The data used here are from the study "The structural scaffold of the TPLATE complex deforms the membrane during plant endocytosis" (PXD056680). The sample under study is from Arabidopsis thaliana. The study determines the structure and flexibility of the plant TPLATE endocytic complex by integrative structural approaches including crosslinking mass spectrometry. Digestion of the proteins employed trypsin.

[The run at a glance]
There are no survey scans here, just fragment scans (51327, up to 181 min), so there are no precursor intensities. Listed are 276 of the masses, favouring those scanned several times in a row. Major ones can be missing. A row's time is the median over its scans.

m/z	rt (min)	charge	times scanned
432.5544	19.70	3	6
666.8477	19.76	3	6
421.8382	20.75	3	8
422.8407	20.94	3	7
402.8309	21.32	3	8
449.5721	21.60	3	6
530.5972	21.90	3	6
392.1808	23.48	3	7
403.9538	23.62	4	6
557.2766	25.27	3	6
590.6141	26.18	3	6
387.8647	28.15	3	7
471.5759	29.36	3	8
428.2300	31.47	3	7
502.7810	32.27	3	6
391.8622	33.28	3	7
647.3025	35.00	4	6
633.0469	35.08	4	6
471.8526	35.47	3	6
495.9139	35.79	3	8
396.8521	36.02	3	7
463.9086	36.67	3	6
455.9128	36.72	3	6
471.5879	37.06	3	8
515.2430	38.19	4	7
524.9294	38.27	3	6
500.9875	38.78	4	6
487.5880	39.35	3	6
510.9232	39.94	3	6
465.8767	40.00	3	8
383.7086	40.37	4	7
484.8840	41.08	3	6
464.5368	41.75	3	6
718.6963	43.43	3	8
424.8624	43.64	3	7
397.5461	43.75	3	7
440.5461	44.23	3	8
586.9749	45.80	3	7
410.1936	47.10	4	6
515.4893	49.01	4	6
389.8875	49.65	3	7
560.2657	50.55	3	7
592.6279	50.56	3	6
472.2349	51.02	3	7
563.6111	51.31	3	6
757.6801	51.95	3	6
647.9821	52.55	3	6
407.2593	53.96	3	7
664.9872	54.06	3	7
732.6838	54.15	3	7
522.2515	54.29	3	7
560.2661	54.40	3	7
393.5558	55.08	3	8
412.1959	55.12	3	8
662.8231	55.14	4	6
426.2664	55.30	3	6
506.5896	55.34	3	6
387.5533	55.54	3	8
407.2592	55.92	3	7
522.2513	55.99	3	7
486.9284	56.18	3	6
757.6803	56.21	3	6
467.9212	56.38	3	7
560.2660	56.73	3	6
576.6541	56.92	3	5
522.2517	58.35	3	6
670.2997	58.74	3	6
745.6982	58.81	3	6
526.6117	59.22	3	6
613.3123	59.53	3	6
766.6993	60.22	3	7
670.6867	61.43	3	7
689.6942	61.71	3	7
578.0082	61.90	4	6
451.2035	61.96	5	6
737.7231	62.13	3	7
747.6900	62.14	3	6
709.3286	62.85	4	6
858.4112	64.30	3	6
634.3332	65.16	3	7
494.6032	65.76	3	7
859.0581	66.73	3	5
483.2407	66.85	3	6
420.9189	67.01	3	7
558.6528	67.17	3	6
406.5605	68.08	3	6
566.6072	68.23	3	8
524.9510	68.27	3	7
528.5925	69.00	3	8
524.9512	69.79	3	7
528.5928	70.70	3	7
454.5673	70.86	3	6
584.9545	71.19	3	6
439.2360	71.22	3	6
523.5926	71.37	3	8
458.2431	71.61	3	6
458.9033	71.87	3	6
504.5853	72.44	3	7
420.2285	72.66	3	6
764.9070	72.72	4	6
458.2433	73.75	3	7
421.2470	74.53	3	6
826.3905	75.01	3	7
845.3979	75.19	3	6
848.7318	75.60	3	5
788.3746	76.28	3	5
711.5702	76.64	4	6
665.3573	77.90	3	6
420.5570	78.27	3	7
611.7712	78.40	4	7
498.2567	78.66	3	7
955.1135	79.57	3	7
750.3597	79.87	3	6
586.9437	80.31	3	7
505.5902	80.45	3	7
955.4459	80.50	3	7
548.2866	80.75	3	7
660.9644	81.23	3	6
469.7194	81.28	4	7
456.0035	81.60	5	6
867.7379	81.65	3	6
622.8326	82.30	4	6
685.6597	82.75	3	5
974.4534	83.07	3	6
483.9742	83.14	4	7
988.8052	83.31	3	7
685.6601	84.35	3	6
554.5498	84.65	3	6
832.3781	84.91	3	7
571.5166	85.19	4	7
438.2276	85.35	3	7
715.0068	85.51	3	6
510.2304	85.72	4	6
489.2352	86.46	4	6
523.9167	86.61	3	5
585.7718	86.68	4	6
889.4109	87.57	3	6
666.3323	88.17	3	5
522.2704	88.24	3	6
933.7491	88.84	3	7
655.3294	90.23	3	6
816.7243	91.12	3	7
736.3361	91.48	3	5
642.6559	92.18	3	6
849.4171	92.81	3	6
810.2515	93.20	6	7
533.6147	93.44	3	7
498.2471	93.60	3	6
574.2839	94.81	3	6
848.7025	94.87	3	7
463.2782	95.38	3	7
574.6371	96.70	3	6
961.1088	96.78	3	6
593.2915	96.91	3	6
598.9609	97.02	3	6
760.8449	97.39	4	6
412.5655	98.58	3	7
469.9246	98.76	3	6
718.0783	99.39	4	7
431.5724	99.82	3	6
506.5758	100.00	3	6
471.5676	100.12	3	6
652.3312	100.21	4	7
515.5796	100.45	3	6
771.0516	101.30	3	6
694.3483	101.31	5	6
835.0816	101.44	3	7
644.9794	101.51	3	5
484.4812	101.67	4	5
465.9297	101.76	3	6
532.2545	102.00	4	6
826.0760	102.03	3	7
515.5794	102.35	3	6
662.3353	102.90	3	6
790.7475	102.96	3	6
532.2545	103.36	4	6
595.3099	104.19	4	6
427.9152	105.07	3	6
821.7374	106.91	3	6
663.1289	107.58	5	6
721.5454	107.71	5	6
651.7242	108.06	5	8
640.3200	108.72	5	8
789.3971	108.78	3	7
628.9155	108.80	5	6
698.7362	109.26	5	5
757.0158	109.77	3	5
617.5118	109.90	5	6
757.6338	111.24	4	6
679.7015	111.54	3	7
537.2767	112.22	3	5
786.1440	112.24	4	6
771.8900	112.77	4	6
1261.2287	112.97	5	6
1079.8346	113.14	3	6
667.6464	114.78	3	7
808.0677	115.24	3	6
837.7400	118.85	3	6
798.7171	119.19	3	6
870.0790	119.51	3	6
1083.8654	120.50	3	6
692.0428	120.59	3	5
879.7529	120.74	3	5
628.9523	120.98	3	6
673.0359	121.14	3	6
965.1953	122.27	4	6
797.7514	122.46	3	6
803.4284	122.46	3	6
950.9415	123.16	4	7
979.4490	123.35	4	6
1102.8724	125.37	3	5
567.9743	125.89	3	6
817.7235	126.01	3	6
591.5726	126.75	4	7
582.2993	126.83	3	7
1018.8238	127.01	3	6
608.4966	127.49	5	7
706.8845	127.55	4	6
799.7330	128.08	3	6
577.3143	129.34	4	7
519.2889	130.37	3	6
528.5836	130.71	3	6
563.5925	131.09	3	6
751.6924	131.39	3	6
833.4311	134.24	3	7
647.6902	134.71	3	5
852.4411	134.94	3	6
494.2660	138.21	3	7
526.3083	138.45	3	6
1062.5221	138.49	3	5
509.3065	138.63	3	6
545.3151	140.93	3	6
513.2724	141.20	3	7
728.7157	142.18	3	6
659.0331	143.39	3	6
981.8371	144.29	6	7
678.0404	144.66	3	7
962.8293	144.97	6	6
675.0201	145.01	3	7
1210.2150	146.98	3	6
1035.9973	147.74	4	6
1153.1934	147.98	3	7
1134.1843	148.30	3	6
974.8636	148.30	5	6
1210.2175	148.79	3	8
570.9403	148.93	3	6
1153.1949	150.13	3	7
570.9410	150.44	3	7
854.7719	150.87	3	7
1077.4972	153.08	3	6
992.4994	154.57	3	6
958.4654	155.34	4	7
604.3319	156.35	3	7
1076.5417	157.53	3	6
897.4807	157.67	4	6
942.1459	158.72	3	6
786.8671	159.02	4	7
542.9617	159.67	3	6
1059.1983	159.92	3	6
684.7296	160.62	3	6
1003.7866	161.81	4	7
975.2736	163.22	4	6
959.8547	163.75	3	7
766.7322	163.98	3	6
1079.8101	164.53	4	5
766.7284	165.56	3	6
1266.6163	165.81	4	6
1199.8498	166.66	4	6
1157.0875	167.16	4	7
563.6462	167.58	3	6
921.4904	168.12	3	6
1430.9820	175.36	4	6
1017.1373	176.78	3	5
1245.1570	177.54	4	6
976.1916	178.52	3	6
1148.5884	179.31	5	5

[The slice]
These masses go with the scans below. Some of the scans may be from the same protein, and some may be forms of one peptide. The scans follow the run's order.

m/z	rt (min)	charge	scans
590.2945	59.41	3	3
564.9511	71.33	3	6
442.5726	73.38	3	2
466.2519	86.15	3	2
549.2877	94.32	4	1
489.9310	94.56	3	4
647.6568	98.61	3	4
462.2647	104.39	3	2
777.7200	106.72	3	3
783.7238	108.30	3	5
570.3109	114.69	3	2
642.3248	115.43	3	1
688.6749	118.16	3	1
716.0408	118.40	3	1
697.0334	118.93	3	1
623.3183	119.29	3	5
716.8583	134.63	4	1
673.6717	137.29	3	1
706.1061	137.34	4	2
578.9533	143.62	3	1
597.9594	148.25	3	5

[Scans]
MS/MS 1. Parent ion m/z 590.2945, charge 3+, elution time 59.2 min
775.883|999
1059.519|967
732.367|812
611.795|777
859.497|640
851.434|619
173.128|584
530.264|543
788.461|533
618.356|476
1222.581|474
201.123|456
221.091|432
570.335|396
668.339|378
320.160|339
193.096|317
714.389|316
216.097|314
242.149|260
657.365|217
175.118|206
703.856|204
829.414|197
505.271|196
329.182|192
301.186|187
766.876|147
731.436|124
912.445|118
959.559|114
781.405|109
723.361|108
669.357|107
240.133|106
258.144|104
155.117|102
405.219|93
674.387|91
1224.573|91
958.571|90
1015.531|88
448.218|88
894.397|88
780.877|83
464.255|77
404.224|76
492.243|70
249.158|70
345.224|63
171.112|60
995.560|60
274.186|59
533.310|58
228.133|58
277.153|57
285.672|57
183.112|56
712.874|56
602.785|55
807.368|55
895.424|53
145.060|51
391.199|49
Peptide candidates:
1. GLSGALYFMDGSPQAVR (confidence 90%)
Assignments:
171.11  b2
175.12  y1
240.13  b3-H2O
258.14  b3
274.19  y2
285.67  y5²⁺
345.22  y3
570.34  y5
657.37  y6
714.39  y7
829.41  y8

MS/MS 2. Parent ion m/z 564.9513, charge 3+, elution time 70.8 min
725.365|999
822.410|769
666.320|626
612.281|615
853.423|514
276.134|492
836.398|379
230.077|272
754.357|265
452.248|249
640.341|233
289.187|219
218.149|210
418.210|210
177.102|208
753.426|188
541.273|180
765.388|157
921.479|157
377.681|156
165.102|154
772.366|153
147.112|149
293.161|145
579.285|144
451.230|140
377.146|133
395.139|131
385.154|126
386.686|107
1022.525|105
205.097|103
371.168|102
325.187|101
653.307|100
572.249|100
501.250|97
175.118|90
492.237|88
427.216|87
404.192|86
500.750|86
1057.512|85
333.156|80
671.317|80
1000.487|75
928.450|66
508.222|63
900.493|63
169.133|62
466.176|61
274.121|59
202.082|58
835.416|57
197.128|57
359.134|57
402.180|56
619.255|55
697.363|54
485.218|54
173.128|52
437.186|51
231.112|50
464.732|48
Peptide candidates:
1. PVQC(cam)SVTVGVSQFER (confidence 99%)
Assignments:
169.13  a2
175.12  y1
197.13  b2
325.19  b3
451.23  y3
485.22  b4
572.25  b5
579.29  y4
653.31  b6-H2O
666.32  y5
671.32  b6
754.36  b7-H2O
765.39  y6
772.37  b7
822.41  y7
853.42  b8-H2O
921.48  y8
928.45  b9
1022.53  y9

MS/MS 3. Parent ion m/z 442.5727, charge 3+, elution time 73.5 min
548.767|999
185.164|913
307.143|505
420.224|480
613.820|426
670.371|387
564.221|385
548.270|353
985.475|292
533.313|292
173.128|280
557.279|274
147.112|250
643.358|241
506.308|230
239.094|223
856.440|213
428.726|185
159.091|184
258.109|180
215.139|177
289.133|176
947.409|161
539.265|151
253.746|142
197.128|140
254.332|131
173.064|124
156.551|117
Peptide candidates:
1. VLQEWHILC(cam)K (confidence 99%)
Assignments:
147.11  y1
159.09  immonium W
185.16  a2
258.11  internal QE
289.13  y2-H2O
307.14  y2
420.22  y3
428.73  y6²⁺
533.31  y4
548.27  y8-H2O²⁺
548.77  y8-NH3²⁺
557.28  y8²⁺
613.82  y9²⁺
670.37  y5
856.44  y6
985.48  y7

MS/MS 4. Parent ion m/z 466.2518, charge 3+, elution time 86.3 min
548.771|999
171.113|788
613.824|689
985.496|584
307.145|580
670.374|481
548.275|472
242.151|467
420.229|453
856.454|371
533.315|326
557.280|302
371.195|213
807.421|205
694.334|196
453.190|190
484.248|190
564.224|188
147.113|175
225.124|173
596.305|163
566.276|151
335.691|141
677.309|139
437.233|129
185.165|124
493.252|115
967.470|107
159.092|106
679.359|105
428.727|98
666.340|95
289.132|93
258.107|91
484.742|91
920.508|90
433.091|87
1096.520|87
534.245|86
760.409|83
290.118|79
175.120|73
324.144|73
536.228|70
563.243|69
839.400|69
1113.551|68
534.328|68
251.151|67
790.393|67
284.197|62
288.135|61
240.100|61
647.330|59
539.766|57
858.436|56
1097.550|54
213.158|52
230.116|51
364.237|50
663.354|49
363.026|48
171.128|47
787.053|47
Compared with scan 3, this peptide measures about 71.04 Da heavier. Shared peaks include that scan's y3, y4, y5, y6, y6²⁺, y7, y8²⁺ and y9²⁺.
Peptide candidates:
1. AVLQEWHILC(cam)K (confidence 99%)
Assignments:
147.11  y1
159.09  immonium W
171.11  b2
185.17  internal VL-CO
213.16  internal VL
230.12  internal QE-CO
240.10  internal QE-H2O
242.15  internal LQ
251.15  internal HI
258.11  internal QE
284.20  b3
289.13  y2-H2O
290.12  y2-NH3
307.15  y2
324.14  internal WH
335.69  y5²⁺
364.24  internal HIL
371.20  internal LQE
420.23  y3
428.73  y6²⁺
437.23  internal WHI
453.19  internal EWH
484.25  y7-H2O²⁺
484.74  y7-NH3²⁺
493.25  y7²⁺
533.32  y4
548.28  y8-H2O²⁺
548.77  y8-NH3²⁺
557.28  y8²⁺
566.28  internal EWHI
613.82  y9²⁺
663.35  y10²⁺
670.37  y5
856.45  y6
985.50  y7
1096.52  y8-NH3
1113.55  y8

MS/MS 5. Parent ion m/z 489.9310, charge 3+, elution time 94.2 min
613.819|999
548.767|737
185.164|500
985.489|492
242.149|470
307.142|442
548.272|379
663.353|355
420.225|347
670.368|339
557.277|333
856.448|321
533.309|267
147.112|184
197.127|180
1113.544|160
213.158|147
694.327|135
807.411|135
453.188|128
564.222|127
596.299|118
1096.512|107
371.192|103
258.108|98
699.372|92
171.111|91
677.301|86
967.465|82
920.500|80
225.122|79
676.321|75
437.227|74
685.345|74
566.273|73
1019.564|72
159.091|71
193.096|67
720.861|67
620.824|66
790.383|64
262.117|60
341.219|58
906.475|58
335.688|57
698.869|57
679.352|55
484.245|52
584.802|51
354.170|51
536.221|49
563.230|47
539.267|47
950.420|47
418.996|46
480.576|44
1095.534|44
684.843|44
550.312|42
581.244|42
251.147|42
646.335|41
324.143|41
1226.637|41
Against scan 4, this peptide measures about 71.04 Da heavier. Recurring here: scan 4's y5, y5²⁺, y6, y7, y8, y8²⁺, y9²⁺ and y10²⁺. Moved by the same mass: that scan's b2 to 242.15 (b3 here).
Peptide candidates:
1. AAVLQEWHILC(cam)K (confidence 99%)
Assignments:
147.11  y1
159.09  immonium W
171.11  internal AV
185.16  internal VL-CO
213.16  internal VL
242.15  b3
258.11  internal QE
307.14  y2
324.14  internal WH
335.69  y5²⁺
341.22  internal VLQ
371.19  internal LQE
420.23  y3
437.23  internal WHI
453.19  internal EWH
484.25  y7-H2O²⁺
533.31  y4
548.27  y8-H2O²⁺
548.77  y8-NH3²⁺
550.31  internal WHIL
557.28  y8²⁺
566.27  internal EWHI
581.24  internal QEWH
613.82  y9²⁺
663.35  y10²⁺
670.37  y5
698.87  y11²⁺
699.37  y11²⁺ isotope
856.45  y6
985.49  y7
1095.53  y8-H2O
1096.51  y8-NH3
1113.54  y8
1226.64  y9

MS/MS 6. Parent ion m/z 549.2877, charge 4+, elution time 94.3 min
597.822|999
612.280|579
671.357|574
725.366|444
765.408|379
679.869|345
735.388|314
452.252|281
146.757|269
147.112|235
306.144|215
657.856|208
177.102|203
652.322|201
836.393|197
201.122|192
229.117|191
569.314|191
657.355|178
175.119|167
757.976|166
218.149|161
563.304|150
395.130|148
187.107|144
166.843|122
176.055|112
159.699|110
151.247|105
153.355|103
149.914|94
Peptide candidates:
1. VC(cam)SHIIRTVAGFQLC(cam)YAAK (confidence 90%)
Assignments:
147.11  y1
201.12  y2-NH3
218.15  y2
306.14  internal YAA
452.25  y4
569.31  b10²⁺
597.82  b11²⁺
612.28  y5
671.36  b12²⁺
725.37  y6
735.39  b13²⁺
836.39  y7-NH3

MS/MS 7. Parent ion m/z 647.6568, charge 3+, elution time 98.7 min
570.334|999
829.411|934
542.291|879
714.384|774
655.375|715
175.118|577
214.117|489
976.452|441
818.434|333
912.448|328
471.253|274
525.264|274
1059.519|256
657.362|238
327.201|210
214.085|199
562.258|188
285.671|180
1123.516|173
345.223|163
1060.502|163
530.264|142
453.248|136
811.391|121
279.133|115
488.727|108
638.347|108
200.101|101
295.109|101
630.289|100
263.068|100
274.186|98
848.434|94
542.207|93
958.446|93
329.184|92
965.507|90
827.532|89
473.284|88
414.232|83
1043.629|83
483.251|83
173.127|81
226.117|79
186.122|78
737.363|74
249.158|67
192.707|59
Against scan 1, the neutral mass is about 172.09 Da heavier. The peaks in common include that scan's y1, y2, y3, y5, y5²⁺, y6, y7 and y8.
Peptide candidates:
1. (cam)-VGLSGALYFM(ox)DGSPQAVR (confidence 70%)
Assignments:
175.12  y1
186.12  a2
200.10  internal QA
214.12  b2
226.12  internal PQ
263.07  internal M(ox)D
274.19  y2
285.67  y5²⁺
295.11  internal FM(ox)
327.20  b3
329.18  y6²⁺
345.22  y3
414.23  b4
453.25  b5-H2O
471.25  b5
473.28  y4
488.73  y9²⁺
530.26  y10-CH4SO²⁺
542.29  b6
562.26  y10²⁺
570.33  y5
655.38  b7
657.36  y6
714.38  y7
818.43  b8
829.41  y8
912.45  y9-CH4SO
958.45  y9-H2O
965.51  b9
976.45  y9
1059.52  y10-CH4SO
1123.52  y10

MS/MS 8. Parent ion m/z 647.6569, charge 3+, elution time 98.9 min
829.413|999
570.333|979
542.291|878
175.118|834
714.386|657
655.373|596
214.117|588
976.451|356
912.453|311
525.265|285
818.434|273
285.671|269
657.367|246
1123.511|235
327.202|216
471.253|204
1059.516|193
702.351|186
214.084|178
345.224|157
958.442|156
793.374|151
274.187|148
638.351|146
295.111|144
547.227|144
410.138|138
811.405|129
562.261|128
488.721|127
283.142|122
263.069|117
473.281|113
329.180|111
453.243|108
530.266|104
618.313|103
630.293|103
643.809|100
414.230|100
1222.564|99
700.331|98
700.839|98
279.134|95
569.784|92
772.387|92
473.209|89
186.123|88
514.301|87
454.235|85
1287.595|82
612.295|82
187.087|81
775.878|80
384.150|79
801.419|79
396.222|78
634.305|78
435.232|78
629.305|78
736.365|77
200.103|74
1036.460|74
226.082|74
Compared with scan 1, this peptide measures about 172.09 Da heavier. Shared peaks include that scan's y1, y2, y3, y5, y5²⁺, y6, y7 and y8.
Peptide candidates:
1. (cam)-VGLSGALYFM(ox)DGSPQAVR (confidence 70%)
Assignments:
175.12  y1
186.12  a2
200.10  internal QA
214.12  b2
263.07  internal M(ox)D
274.19  y2
285.67  y5²⁺
295.11  internal FM(ox)
327.20  b3
329.18  internal LSGA
345.22  y3
396.22  b4-H2O
410.14  internal FM(ox)D
414.23  b4
453.24  b5-H2O
471.25  b5
473.28  y4
488.72  y9²⁺
530.27  y10-CH4SO²⁺
542.29  b6
562.26  y10²⁺
570.33  y5
655.37  b7
657.37  y6
700.33  y12²⁺
700.84  y12²⁺ isotope
714.39  y7
811.41  y8-H2O
818.43  b8
829.41  y8
912.45  y9-CH4SO
958.44  y9-H2O
976.45  y9
1059.52  y10-CH4SO
1123.51  y10

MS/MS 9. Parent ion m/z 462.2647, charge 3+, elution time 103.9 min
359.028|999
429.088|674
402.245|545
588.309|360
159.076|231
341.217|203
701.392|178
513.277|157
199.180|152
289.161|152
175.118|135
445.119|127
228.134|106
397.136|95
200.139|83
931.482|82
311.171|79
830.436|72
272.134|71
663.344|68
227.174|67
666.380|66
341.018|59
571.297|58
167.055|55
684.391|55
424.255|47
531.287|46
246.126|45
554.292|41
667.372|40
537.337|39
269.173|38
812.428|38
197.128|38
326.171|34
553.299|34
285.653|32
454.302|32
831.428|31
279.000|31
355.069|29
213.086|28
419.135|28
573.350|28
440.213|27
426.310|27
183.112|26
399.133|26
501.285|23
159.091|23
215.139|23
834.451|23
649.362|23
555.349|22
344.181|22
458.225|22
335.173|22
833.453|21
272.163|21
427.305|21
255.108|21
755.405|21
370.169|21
Peptide candidates:
1. IINLTELE(cam)LNR (confidence 70%)
Assignments:
175.12  y1
199.18  a2
227.17  b2
272.13  y2-NH3
285.65  y4-H2O²⁺
289.16  y2
326.17  internal LTE-H2O
341.22  b3
344.18  internal LTE
402.25  y3
426.31  a4
454.30  b4
458.23  internal NLTE
537.34  b5-H2O
555.35  b5
571.30  y9-NH3²⁺
588.31  y4
666.38  b6-H2O
684.39  b6
701.39  y5
812.43  y6-H2O
830.44  y6
931.48  y7

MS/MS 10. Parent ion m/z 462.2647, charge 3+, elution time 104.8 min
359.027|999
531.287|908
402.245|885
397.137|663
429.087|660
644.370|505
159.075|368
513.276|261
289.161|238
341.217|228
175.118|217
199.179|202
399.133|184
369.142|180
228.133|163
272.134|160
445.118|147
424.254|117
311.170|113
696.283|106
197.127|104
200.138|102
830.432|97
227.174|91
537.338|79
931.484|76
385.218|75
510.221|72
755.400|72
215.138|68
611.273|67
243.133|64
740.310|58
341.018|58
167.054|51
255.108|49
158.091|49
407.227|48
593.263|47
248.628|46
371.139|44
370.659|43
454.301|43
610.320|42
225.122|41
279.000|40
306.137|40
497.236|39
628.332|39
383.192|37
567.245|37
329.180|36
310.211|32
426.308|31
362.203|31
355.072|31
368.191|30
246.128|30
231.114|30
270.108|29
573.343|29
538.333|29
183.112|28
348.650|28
Peptide candidates:
1. IINLTE(cam)LELNR (confidence 90%)
Assignments:
158.09  y1-NH3
175.12  y1
197.13  internal LT-H2O
199.18  a2
200.14  internal IN-CO
215.14  internal LT
225.12  internal LE-H2O
227.17  b2
228.13  internal IN
243.13  internal LE
272.13  y2-NH3
289.16  y2
311.17  internal NLT-H2O
329.18  internal NLT
341.22  b3
385.22  y3-NH3
402.25  y3
426.31  a4
454.30  b4
513.28  y4-H2O
531.29  y4
537.34  b5-H2O
644.37  y5
830.43  y6
931.48  y7

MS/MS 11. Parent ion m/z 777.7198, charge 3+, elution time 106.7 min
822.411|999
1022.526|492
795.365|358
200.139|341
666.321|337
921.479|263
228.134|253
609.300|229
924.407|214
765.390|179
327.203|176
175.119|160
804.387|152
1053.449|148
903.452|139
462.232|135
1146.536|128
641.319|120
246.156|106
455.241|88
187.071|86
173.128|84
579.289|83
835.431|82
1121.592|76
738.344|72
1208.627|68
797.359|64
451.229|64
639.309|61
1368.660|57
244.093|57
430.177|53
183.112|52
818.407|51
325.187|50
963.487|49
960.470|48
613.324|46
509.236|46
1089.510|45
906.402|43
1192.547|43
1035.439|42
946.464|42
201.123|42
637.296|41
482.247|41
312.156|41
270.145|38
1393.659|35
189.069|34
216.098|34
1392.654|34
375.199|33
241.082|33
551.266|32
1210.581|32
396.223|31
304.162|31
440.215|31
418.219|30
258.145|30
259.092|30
Relative to scan 2, this peptide measures about 638.31 Da heavier. Shared peaks include that scan's y1, y3, y4, y5, y6, y7, y8 and y9. Moved by the same mass: scan 2's b2 to 835.43 (b8 here), b3 to 963.49 (b9 here).
Peptide candidates:
1. NLVSQD(-h2o)PVQC(cam)SVTVGVSQFER (confidence 60%)
2. NLVS(-h2o)QDPVQC(cam)SVTVGVSQFER (confidence 30%)
Assignments for the first candidate:
173.13  internal VT-CO
175.12  y1
183.11  internal VT-H2O
200.14  a2
201.12  internal VT
216.10  internal SQ
228.13  b2
258.15  internal TVG
304.16  y2
325.19  internal PVQ
327.20  b3
396.22  b4-H2O
451.23  y3
462.23  internal VSQF
579.29  y4
639.31  b6
666.32  y5
765.39  y6
818.41  b8-NH3
822.41  y7
835.43  b8
921.48  y8
946.46  b9-NH3
963.49  b9
1022.53  y9
1121.59  y10
1192.55  b11-H2O
1208.63  y11
1368.66  y12
1392.65  b13-H2O
1393.66  b13-H2O isotope

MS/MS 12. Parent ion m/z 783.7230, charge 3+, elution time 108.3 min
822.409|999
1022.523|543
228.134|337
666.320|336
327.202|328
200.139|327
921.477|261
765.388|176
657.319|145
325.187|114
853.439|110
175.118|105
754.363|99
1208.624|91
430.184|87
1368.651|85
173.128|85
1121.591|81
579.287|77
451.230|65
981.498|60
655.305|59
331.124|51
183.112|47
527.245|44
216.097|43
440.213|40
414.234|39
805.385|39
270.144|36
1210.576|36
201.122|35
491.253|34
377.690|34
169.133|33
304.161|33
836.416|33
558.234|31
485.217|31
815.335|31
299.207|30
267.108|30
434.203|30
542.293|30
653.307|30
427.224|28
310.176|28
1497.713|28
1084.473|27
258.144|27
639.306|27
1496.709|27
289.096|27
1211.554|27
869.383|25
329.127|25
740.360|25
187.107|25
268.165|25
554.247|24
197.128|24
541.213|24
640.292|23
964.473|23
Against scan 2, the neutral mass is about 656.32 Da heavier. Recurring here: scan 2's y1, y3, y4, y5, y6, y7, y8 and y9. Moved by the same mass: scan 2's b2 to 853.44 (b8 here), b3 to 981.50 (b9 here).
Peptide candidates:
1. NLVSQDPVQC(cam)SVTVGVSQFER (confidence 99%)
Assignments:
169.13  internal PV-CO
173.13  internal VT-CO
175.12  y1
183.11  internal VT-H2O
187.11  internal VS
197.13  internal PV
200.14  a2
201.12  internal VT
216.10  internal SQ
228.13  b2
258.14  internal TVG
289.10  internal QC(cam)
299.21  a3
304.16  y2
310.18  b3-NH3
325.19  internal PVQ
327.20  b3
331.12  internal SQD
414.23  b4
434.20  y3-NH3
440.21  internal QDPV
451.23  y3
485.22  internal PVQC(cam)
542.29  b5
579.29  y4
639.31  b6-H2O
640.29  b6-NH3
657.32  b6
666.32  y5
765.39  y6
805.39  y7-NH3
822.41  y7
836.42  b8-NH3
853.44  b8
921.48  y8
964.47  b9-NH3
981.50  b9
1022.52  y9
1121.59  y10
1208.62  y11
1368.65  y12
1496.71  y13
1497.71  y13 isotope

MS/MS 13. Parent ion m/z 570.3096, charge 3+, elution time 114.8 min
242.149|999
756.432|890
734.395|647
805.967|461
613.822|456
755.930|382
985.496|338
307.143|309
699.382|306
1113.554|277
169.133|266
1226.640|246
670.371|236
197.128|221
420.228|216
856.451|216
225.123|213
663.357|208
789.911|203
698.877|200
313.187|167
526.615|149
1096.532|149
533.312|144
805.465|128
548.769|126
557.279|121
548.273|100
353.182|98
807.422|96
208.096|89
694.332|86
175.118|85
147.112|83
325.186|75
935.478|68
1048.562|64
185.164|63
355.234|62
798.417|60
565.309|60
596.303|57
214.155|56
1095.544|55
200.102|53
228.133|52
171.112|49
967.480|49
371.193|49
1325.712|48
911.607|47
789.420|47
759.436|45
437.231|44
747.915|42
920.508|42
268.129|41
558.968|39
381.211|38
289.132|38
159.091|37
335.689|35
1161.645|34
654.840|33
Against scan 5, the neutral mass is about 241.14 Da heavier. The peaks in common include that scan's y6, y7, y8, y8²⁺, y9, y9²⁺, y10²⁺ and y11²⁺.
Peptide candidates:
1. LQAAVLQEWHILC(cam)K (confidence 99%)
Assignments:
147.11  y1
159.09  immonium W
171.11  internal AV
200.10  internal QA
214.16  a2
225.12  b2-NH3
242.15  b2
289.13  y2-H2O
307.14  y2
313.19  b3
335.69  y5²⁺
353.18  internal LQE-H2O
355.23  internal AAVL
371.19  internal LQE
420.23  y3
437.23  internal WHI
533.31  y4
548.27  y8-H2O²⁺
548.77  y8-NH3²⁺
557.28  y8²⁺
613.82  y9²⁺
654.84  y10-NH3²⁺
663.36  y10²⁺
670.37  y5
698.88  y11²⁺
699.38  y11²⁺ isotope
734.40  y12²⁺
789.42  y13-H2O²⁺
789.91  y13-NH3²⁺
798.42  y13²⁺
856.45  y6
967.48  y7-H2O
985.50  y7
1095.54  y8-H2O
1096.53  y8-NH3
1113.55  y8
1226.64  y9
1325.71  y10

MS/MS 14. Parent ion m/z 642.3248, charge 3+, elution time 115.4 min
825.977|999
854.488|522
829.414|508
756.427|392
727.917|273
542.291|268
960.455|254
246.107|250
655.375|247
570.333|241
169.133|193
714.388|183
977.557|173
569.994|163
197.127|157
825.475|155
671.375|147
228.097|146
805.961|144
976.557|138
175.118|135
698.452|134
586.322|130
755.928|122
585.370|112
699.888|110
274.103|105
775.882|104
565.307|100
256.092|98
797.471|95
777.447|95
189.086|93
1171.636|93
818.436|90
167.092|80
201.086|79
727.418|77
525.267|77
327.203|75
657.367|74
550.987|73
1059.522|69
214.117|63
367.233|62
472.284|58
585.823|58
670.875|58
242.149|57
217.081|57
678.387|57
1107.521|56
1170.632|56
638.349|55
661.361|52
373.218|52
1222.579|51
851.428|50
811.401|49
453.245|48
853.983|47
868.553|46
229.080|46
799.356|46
Against scan 1, this peptide measures about 156.09 Da heavier. Shared peaks include scan 1's y1, y5, y6, y7 and y8. Shifted by that mass: that scan's b2 to 327.20 (b3 here).
Peptide candidates:
1. (cam)-VGLSGALYFMDGSPQAVR (confidence 65%)
Assignments:
175.12  y1
214.12  b2
242.15  internal GAL
327.20  b3
453.25  b5-H2O
542.29  b6
570.33  y5
655.38  b7
657.37  y6
714.39  y7
811.40  y8-H2O
818.44  b8
829.41  y8
960.46  y9
1107.52  y10

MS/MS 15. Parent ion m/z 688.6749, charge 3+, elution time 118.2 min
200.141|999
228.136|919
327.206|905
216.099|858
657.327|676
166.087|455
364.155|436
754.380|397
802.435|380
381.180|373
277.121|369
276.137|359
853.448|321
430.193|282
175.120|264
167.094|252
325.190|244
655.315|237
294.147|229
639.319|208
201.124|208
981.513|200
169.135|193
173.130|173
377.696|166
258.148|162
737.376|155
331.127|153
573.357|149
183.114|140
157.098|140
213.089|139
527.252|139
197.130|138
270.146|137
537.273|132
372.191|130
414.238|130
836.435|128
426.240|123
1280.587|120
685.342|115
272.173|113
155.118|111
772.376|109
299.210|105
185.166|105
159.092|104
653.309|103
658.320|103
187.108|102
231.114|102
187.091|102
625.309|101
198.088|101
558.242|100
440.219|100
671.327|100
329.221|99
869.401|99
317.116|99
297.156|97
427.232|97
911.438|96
Against scan 12, the neutral mass is about 285.14 Da lighter. Recurring here: scan 12's b2, b3, b4, b6, b8 and b9. Shifted by that mass: that scan's y3 to 166.09 (y1 here), y4 to 294.15 (y2 here), y5 to 381.18 (y3 here), y7 to 537.27 (y5 here).
Peptide candidates:
1. NLVSQDPVQC(cam)SVTVGVSQF (confidence 99%)
Assignments:
157.10  internal VG
166.09  y1
169.14  internal PV-CO
173.13  internal VT-CO
183.11  internal VT-H2O
187.11  internal VS
197.13  internal PV
198.09  internal SQ-H2O
200.14  a2
201.12  internal VT
213.09  internal DP
216.10  internal SQ
228.14  b2
258.15  internal TVG
276.14  y2-H2O
277.12  y2-NH3
294.15  y2
299.21  a3
325.19  internal PVQ
327.21  b3
331.13  internal SQD
364.16  y3-NH3
372.19  internal GVSQ
381.18  y3
414.24  b4
440.22  internal QDPV
537.27  y5
639.32  b6-H2O
657.33  b6
671.33  internal PVQC(cam)SV
754.38  b7
853.45  b8
981.51  b9

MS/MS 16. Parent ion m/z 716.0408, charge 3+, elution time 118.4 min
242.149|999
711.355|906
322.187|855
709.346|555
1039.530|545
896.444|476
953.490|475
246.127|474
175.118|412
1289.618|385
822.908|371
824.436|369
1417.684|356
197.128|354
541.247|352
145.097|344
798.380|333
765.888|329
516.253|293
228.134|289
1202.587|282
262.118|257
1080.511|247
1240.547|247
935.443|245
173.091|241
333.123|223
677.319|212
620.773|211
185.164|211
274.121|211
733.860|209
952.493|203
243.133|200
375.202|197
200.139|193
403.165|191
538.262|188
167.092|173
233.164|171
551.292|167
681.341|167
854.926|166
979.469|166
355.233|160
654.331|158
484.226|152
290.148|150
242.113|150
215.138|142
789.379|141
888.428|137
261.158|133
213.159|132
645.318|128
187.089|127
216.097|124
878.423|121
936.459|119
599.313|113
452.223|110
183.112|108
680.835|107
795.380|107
Peptide candidates:
1. AAVLFNLGASYSQIGLGH(cam)DR (confidence 85%)
Assignments:
175.12  y1
185.16  internal VL-CO
200.14  internal NL-CO
213.16  internal VL
216.10  internal SQ
228.13  internal NL
233.16  internal LF-CO
242.15  b3
261.16  internal LF
262.12  y4-H2O²⁺
290.15  y2
355.23  b4
375.20  internal LFN
484.23  y3
541.25  y4
599.31  b6-NH3
645.32  y11²⁺
654.33  y5
680.84  y12²⁺
681.34  y12²⁺ isotope
709.35  y13²⁺
711.36  y6
765.89  y14²⁺
822.91  y15²⁺
824.44  y7
896.44  y16²⁺
952.49  y8
1039.53  y9
1202.59  y10
1289.62  y11
1417.68  y13

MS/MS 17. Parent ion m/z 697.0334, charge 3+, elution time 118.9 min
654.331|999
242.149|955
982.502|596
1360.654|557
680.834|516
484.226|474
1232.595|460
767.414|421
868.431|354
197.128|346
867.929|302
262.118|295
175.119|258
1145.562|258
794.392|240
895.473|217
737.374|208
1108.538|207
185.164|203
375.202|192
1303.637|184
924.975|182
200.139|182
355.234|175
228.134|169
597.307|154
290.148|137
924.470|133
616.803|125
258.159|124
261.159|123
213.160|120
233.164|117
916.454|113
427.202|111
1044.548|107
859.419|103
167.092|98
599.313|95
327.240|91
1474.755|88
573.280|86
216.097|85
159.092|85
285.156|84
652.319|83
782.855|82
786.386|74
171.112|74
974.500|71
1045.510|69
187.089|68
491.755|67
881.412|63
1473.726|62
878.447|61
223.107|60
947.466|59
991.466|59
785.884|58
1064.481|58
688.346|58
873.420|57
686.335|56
Compared with scan 16, this peptide measures about 57.02 Da lighter. Recurring here: scan 16's b3, b4, y1 and y2. Moved by the same mass: scan 16's y3 to 427.20, y4 to 484.23, y5 to 597.31, y6 to 654.33, y7 to 767.41.
Peptide candidates:
1. AAVLFNLGASYSQIGLGHDR (confidence 99%)
Assignments:
171.11  internal AV
175.12  y1
185.16  internal VL-CO
200.14  internal NL-CO
213.16  internal VL
216.10  internal SQ
228.13  internal NL
233.16  internal LF-CO
242.15  b3
261.16  internal LF
262.12  internal FN
285.16  internal NLG
290.15  y2
327.24  a4
355.23  b4
375.20  y7-H2O²⁺
427.20  y3
484.23  y4
491.76  y9²⁺
573.28  y10²⁺
597.31  y5
599.31  b6-NH3
616.80  y11²⁺
652.32  y12²⁺
654.33  y6
680.83  y13²⁺
737.37  y14²⁺
767.41  y7
785.88  y15-NH3²⁺
786.39  y15-NH3²⁺ isotope
794.39  y15²⁺
859.42  y16-NH3²⁺
867.93  y16²⁺
868.43  y16²⁺ isotope
878.45  y8-NH3
895.47  y8
924.47  y17²⁺
924.98  y17²⁺ isotope
982.50  y9
1145.56  y10
1232.60  y11
1303.64  y12
1360.65  y13
1473.73  y14
1474.76  b15-H2O

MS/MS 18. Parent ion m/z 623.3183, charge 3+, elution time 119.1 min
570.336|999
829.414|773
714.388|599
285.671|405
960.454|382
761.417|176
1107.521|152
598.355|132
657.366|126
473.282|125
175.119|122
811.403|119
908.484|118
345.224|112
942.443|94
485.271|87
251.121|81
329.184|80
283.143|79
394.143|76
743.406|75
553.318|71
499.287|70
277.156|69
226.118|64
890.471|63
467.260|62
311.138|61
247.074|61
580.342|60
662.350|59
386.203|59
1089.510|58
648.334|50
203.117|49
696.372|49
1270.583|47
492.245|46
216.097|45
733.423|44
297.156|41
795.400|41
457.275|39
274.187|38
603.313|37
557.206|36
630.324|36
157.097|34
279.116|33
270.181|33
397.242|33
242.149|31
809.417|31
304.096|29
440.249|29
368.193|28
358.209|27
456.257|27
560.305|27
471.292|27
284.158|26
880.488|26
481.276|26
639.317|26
Against scan 1, the neutral mass is about 99.07 Da heavier. The peaks in common include scan 1's y1, y2, y3, y5, y5²⁺, y6, y7 and y8. Shifted by that mass: scan 1's b2 to 270.18 (b3 here).
Peptide candidates:
1. VGLSGALYFMDGSPQAVR (confidence 99%)
Assignments:
157.10  b2
175.12  y1
216.10  internal SGA
226.12  internal PQ
242.15  internal GAL
247.07  internal MD
251.12  internal FM-CO
270.18  b3
274.19  y2
277.16  y5-NH3²⁺
279.12  internal FM
283.14  internal YF-CO
285.67  y5²⁺
297.16  internal PQA
304.10  internal MDG
311.14  internal YF
329.18  y6²⁺
345.22  y3
394.14  internal FMD
456.26  y4-NH3
457.28  a6
467.26  b6-H2O
473.28  y4
485.27  b6
557.21  internal YFMD
570.34  y5
580.34  b7-H2O
598.36  b7
657.37  y6
696.37  y7-H2O
714.39  y7
733.42  a8
743.41  b8-H2O
761.42  b8
811.40  y8-H2O
829.41  y8
880.49  a9
890.47  b9-H2O
908.48  b9
942.44  y9-H2O
960.45  y9
1089.51  y10-H2O
1107.52  y10
1270.58  y11

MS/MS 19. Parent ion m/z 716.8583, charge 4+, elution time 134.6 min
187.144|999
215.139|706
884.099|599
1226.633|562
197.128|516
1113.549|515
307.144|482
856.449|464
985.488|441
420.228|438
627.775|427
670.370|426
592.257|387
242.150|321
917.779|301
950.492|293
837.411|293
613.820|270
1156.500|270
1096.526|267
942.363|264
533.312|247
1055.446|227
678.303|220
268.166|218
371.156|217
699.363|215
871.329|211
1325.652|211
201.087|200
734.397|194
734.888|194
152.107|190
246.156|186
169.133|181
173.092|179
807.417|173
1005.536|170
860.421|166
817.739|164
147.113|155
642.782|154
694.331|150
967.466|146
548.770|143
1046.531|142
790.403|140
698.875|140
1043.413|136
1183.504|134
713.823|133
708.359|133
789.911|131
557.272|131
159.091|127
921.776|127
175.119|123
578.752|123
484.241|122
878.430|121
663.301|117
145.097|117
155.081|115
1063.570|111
Peptide candidates: no peptide assigned

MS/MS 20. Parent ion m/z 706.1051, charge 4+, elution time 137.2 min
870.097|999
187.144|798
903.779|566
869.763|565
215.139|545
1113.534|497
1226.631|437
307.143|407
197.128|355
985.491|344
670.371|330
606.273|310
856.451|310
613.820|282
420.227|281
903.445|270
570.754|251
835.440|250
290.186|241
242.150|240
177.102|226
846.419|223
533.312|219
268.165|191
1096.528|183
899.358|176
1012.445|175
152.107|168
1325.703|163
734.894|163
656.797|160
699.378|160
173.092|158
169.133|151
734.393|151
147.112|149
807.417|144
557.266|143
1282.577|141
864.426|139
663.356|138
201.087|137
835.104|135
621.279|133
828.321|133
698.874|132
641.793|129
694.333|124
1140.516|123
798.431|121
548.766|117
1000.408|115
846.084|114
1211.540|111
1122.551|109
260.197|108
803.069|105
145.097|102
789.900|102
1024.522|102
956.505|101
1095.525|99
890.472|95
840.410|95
Against scan 13, this peptide measures about 1112.48 Da heavier. The peaks in common include that scan's y6, y7, y9, y9²⁺, y10, y10²⁺, y11²⁺ and y12²⁺.
Peptide candidates:
1. LTAEETEHMALQAAVLQEWHILC(cam)K (confidence 99%)
Assignments:
145.10  internal TA-CO
147.11  y1
173.09  internal TA
187.14  a2
197.13  b2-H2O
201.09  internal AE
215.14  b2
242.15  internal LQ
268.17  b3-H2O
307.14  y2
420.23  y3
533.31  y4
548.77  y8-NH3²⁺
613.82  y9²⁺
663.36  y10²⁺
670.37  y5
698.87  y11²⁺
699.38  y11²⁺ isotope
734.39  y12²⁺
734.89  y12²⁺ isotope
803.07  y20³⁺
846.08  y21³⁺
846.42  b16-NH3²⁺
856.45  y6
869.76  y22³⁺
870.10  y22³⁺ isotope
903.45  y23³⁺
903.78  y23³⁺ isotope
985.49  y7
1096.53  y8-NH3
1226.63  y9
1325.70  y10

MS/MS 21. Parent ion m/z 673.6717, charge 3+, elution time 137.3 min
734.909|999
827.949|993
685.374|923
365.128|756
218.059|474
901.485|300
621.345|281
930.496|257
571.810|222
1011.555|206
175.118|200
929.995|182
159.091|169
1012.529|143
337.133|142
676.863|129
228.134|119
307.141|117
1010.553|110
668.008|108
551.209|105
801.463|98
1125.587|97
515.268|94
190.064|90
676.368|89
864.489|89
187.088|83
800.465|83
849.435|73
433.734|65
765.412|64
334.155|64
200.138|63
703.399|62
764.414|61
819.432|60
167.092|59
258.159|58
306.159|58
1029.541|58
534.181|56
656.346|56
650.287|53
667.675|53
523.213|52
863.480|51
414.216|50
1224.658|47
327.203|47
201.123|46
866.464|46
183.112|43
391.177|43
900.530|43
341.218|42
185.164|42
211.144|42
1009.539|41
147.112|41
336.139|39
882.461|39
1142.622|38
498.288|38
Peptide candidates:
1. C(cam)GFWVQVLYYPFRGAR (confidence 99%)
Assignments:
159.09  immonium W
175.12  y1
190.06  a2
200.14  internal VQ-CO
218.06  b2
228.13  internal VQ
306.16  internal FW-CO
327.20  internal VQV
334.16  internal FW
337.13  a3
341.22  internal QVL
365.13  b3
391.18  internal GFW
414.22  internal WVQ
433.73  y7²⁺
515.27  y8²⁺
523.21  a4
551.21  b4
571.81  y9²⁺
621.35  y10²⁺
667.68  precursor-H2O³⁺
668.01  precursor-NH3³⁺
676.86  y11-NH3²⁺
685.37  y11²⁺
703.40  y6
734.91  y12²⁺
819.43  y13-NH3²⁺
827.95  y13²⁺
849.44  y7-NH3
866.46  y7
901.49  y14²⁺
930.00  y15²⁺
930.50  y15²⁺ isotope
1029.54  y8
1125.59  y9-NH3
1142.62  y9
1224.66  y10-NH3

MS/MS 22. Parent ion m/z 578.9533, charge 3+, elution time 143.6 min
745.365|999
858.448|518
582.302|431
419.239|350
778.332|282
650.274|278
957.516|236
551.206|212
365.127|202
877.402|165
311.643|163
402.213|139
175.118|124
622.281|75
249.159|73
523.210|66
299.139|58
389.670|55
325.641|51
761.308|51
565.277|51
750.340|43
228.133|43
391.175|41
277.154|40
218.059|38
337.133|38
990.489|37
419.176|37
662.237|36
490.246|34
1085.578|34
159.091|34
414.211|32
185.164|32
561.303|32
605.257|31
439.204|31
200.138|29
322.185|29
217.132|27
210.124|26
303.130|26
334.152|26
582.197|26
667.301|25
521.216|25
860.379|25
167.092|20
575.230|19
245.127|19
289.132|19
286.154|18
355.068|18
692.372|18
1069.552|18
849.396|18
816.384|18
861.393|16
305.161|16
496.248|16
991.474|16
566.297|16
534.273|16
Compared with scan 21, this peptide measures about 284.16 Da lighter. Shared peaks include scan 21's b2, b3, b4 and y1. Shifted by that mass: scan 21's y6 to 419.24 (y3 here), y7 to 582.30 (y4 here), y9 to 858.45 (y6 here).
Peptide candidates:
1. C(cam)GFWVQVLYYPFR (confidence 99%)
Assignments:
159.09  immonium W
175.12  y1
200.14  internal VQ-CO
210.12  y3²⁺
217.13  internal PF-CO
218.06  b2
228.13  internal VQ
245.13  internal PF
249.16  internal LY-CO
277.15  internal LY
286.15  internal WV
305.16  y2-NH3
322.19  y2
334.15  internal FW
337.13  a3
365.13  b3
391.18  internal GFW
402.21  y3-NH3
414.21  internal WVQ
419.24  y3
490.25  internal GFWV
523.21  a4
551.21  b4
565.28  y4-NH3
582.30  y4
622.28  a5
650.27  b5
745.37  y5
750.34  a6
761.31  b6-NH3
778.33  b6
858.45  y6
860.38  b7-NH3
877.40  b7
957.52  y7
990.49  b8
1085.58  y8

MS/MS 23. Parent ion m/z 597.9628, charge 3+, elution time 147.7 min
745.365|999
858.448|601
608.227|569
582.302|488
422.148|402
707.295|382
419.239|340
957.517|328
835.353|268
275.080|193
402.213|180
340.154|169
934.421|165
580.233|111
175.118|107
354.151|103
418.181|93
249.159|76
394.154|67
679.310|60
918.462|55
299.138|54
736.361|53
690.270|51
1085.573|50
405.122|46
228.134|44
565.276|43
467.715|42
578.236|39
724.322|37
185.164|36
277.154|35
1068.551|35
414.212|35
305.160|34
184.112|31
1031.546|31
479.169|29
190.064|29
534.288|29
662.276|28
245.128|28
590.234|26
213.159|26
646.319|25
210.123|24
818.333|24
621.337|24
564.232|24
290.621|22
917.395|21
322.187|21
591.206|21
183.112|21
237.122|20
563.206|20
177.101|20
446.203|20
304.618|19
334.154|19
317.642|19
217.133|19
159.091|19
Against scan 22, the neutral mass is about 57.03 Da heavier. Shared peaks include scan 22's y2, y3, y3²⁺, y4, y5, y6, y7 and y8. Moved by the same mass: scan 22's b2 to 275.08, b3 to 422.15, b4 to 608.23, b5 to 707.30, b6 to 835.35.
Peptide candidates:
1. (cam)-C(cam)GFWVQVLYYPFR (confidence 70%)
Assignments:
159.09  immonium W
175.12  y1
185.16  internal VL-CO
190.06  a1
210.12  y3²⁺
213.16  internal VL
217.13  internal PF-CO
228.13  internal VQ
245.13  internal PF
249.16  internal LY-CO
275.08  b2
277.15  internal LY
305.16  y2-NH3
322.19  y2
334.15  internal FW
394.15  a3
402.21  y3-NH3
414.21  internal WVQ
419.24  y3
422.15  b3
565.28  y4-NH3
580.23  a4
582.30  y4
608.23  b4
707.30  b5
745.37  y5
818.33  b6-NH3
835.35  b6
858.45  y6
917.40  b7-NH3
934.42  b7
957.52  y7
1068.55  y8-NH3
1085.57  y8

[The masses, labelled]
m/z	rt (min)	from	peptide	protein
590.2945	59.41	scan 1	GLSGALYFMDGSPQAVR	TPLATE
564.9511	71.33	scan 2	PVQC(cam)SVTVGVSQFER	TPLATE
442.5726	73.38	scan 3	VLQEWHILC(cam)K	TPLATE
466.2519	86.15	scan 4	AVLQEWHILC(cam)K	TPLATE
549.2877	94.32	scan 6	VC(cam)SHIIRTVAGFQLC(cam)YAAK	TPLATE
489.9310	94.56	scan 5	AAVLQEWHILC(cam)K	TPLATE
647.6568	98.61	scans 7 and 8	(cam)-VGLSGALYFM(ox)DGSPQAVR (uncertain)	TPLATE, if the peptide is right
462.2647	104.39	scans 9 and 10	IINLTE(cam)LELNR	TPLATE
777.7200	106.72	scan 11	NLVSQD(-h2o)PVQC(cam)SVTVGVSQFER (site uncertain)	TPLATE
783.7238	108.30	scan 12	NLVSQDPVQC(cam)SVTVGVSQFER	TPLATE
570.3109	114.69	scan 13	LQAAVLQEWHILC(cam)K	TPLATE
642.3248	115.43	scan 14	(cam)-VGLSGALYFMDGSPQAVR (uncertain)	TPLATE, if the peptide is right
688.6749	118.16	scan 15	NLVSQDPVQC(cam)SVTVGVSQF	TPLATE
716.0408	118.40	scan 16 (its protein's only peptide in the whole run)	AAVLFNLGASYSQIGLGH(cam)DR	BRO1 (rests on one peptide)
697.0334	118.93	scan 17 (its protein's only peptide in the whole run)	AAVLFNLGASYSQIGLGHDR	BRO1 (rests on one peptide)
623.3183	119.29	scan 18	VGLSGALYFMDGSPQAVR	TPLATE
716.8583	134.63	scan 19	unknown	-
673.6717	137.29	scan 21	C(cam)GFWVQVLYYPFRGAR	TPLATE
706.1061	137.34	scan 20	LTAEETEHMALQAAVLQEWHILC(cam)K	TPLATE
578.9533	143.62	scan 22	C(cam)GFWVQVLYYPFR	TPLATE
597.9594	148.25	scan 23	(cam)-C(cam)GFWVQVLYYPFR (uncertain)	TPLATE, if the peptide is right

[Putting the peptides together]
- Scans 1, 2, 3, 4, 5, 6, 10, 11, 12, 13, 15, 18, 20, 21 and 22: 14 peptides of Protein TPLATE (TPLATE, F4J8D3). These scans cover residues 800-810, 815-832, 836-872, 978-996 and 1145-1168 of its 1176 residues. Scans 7, 8, 9, 14 and 23 may belong here too.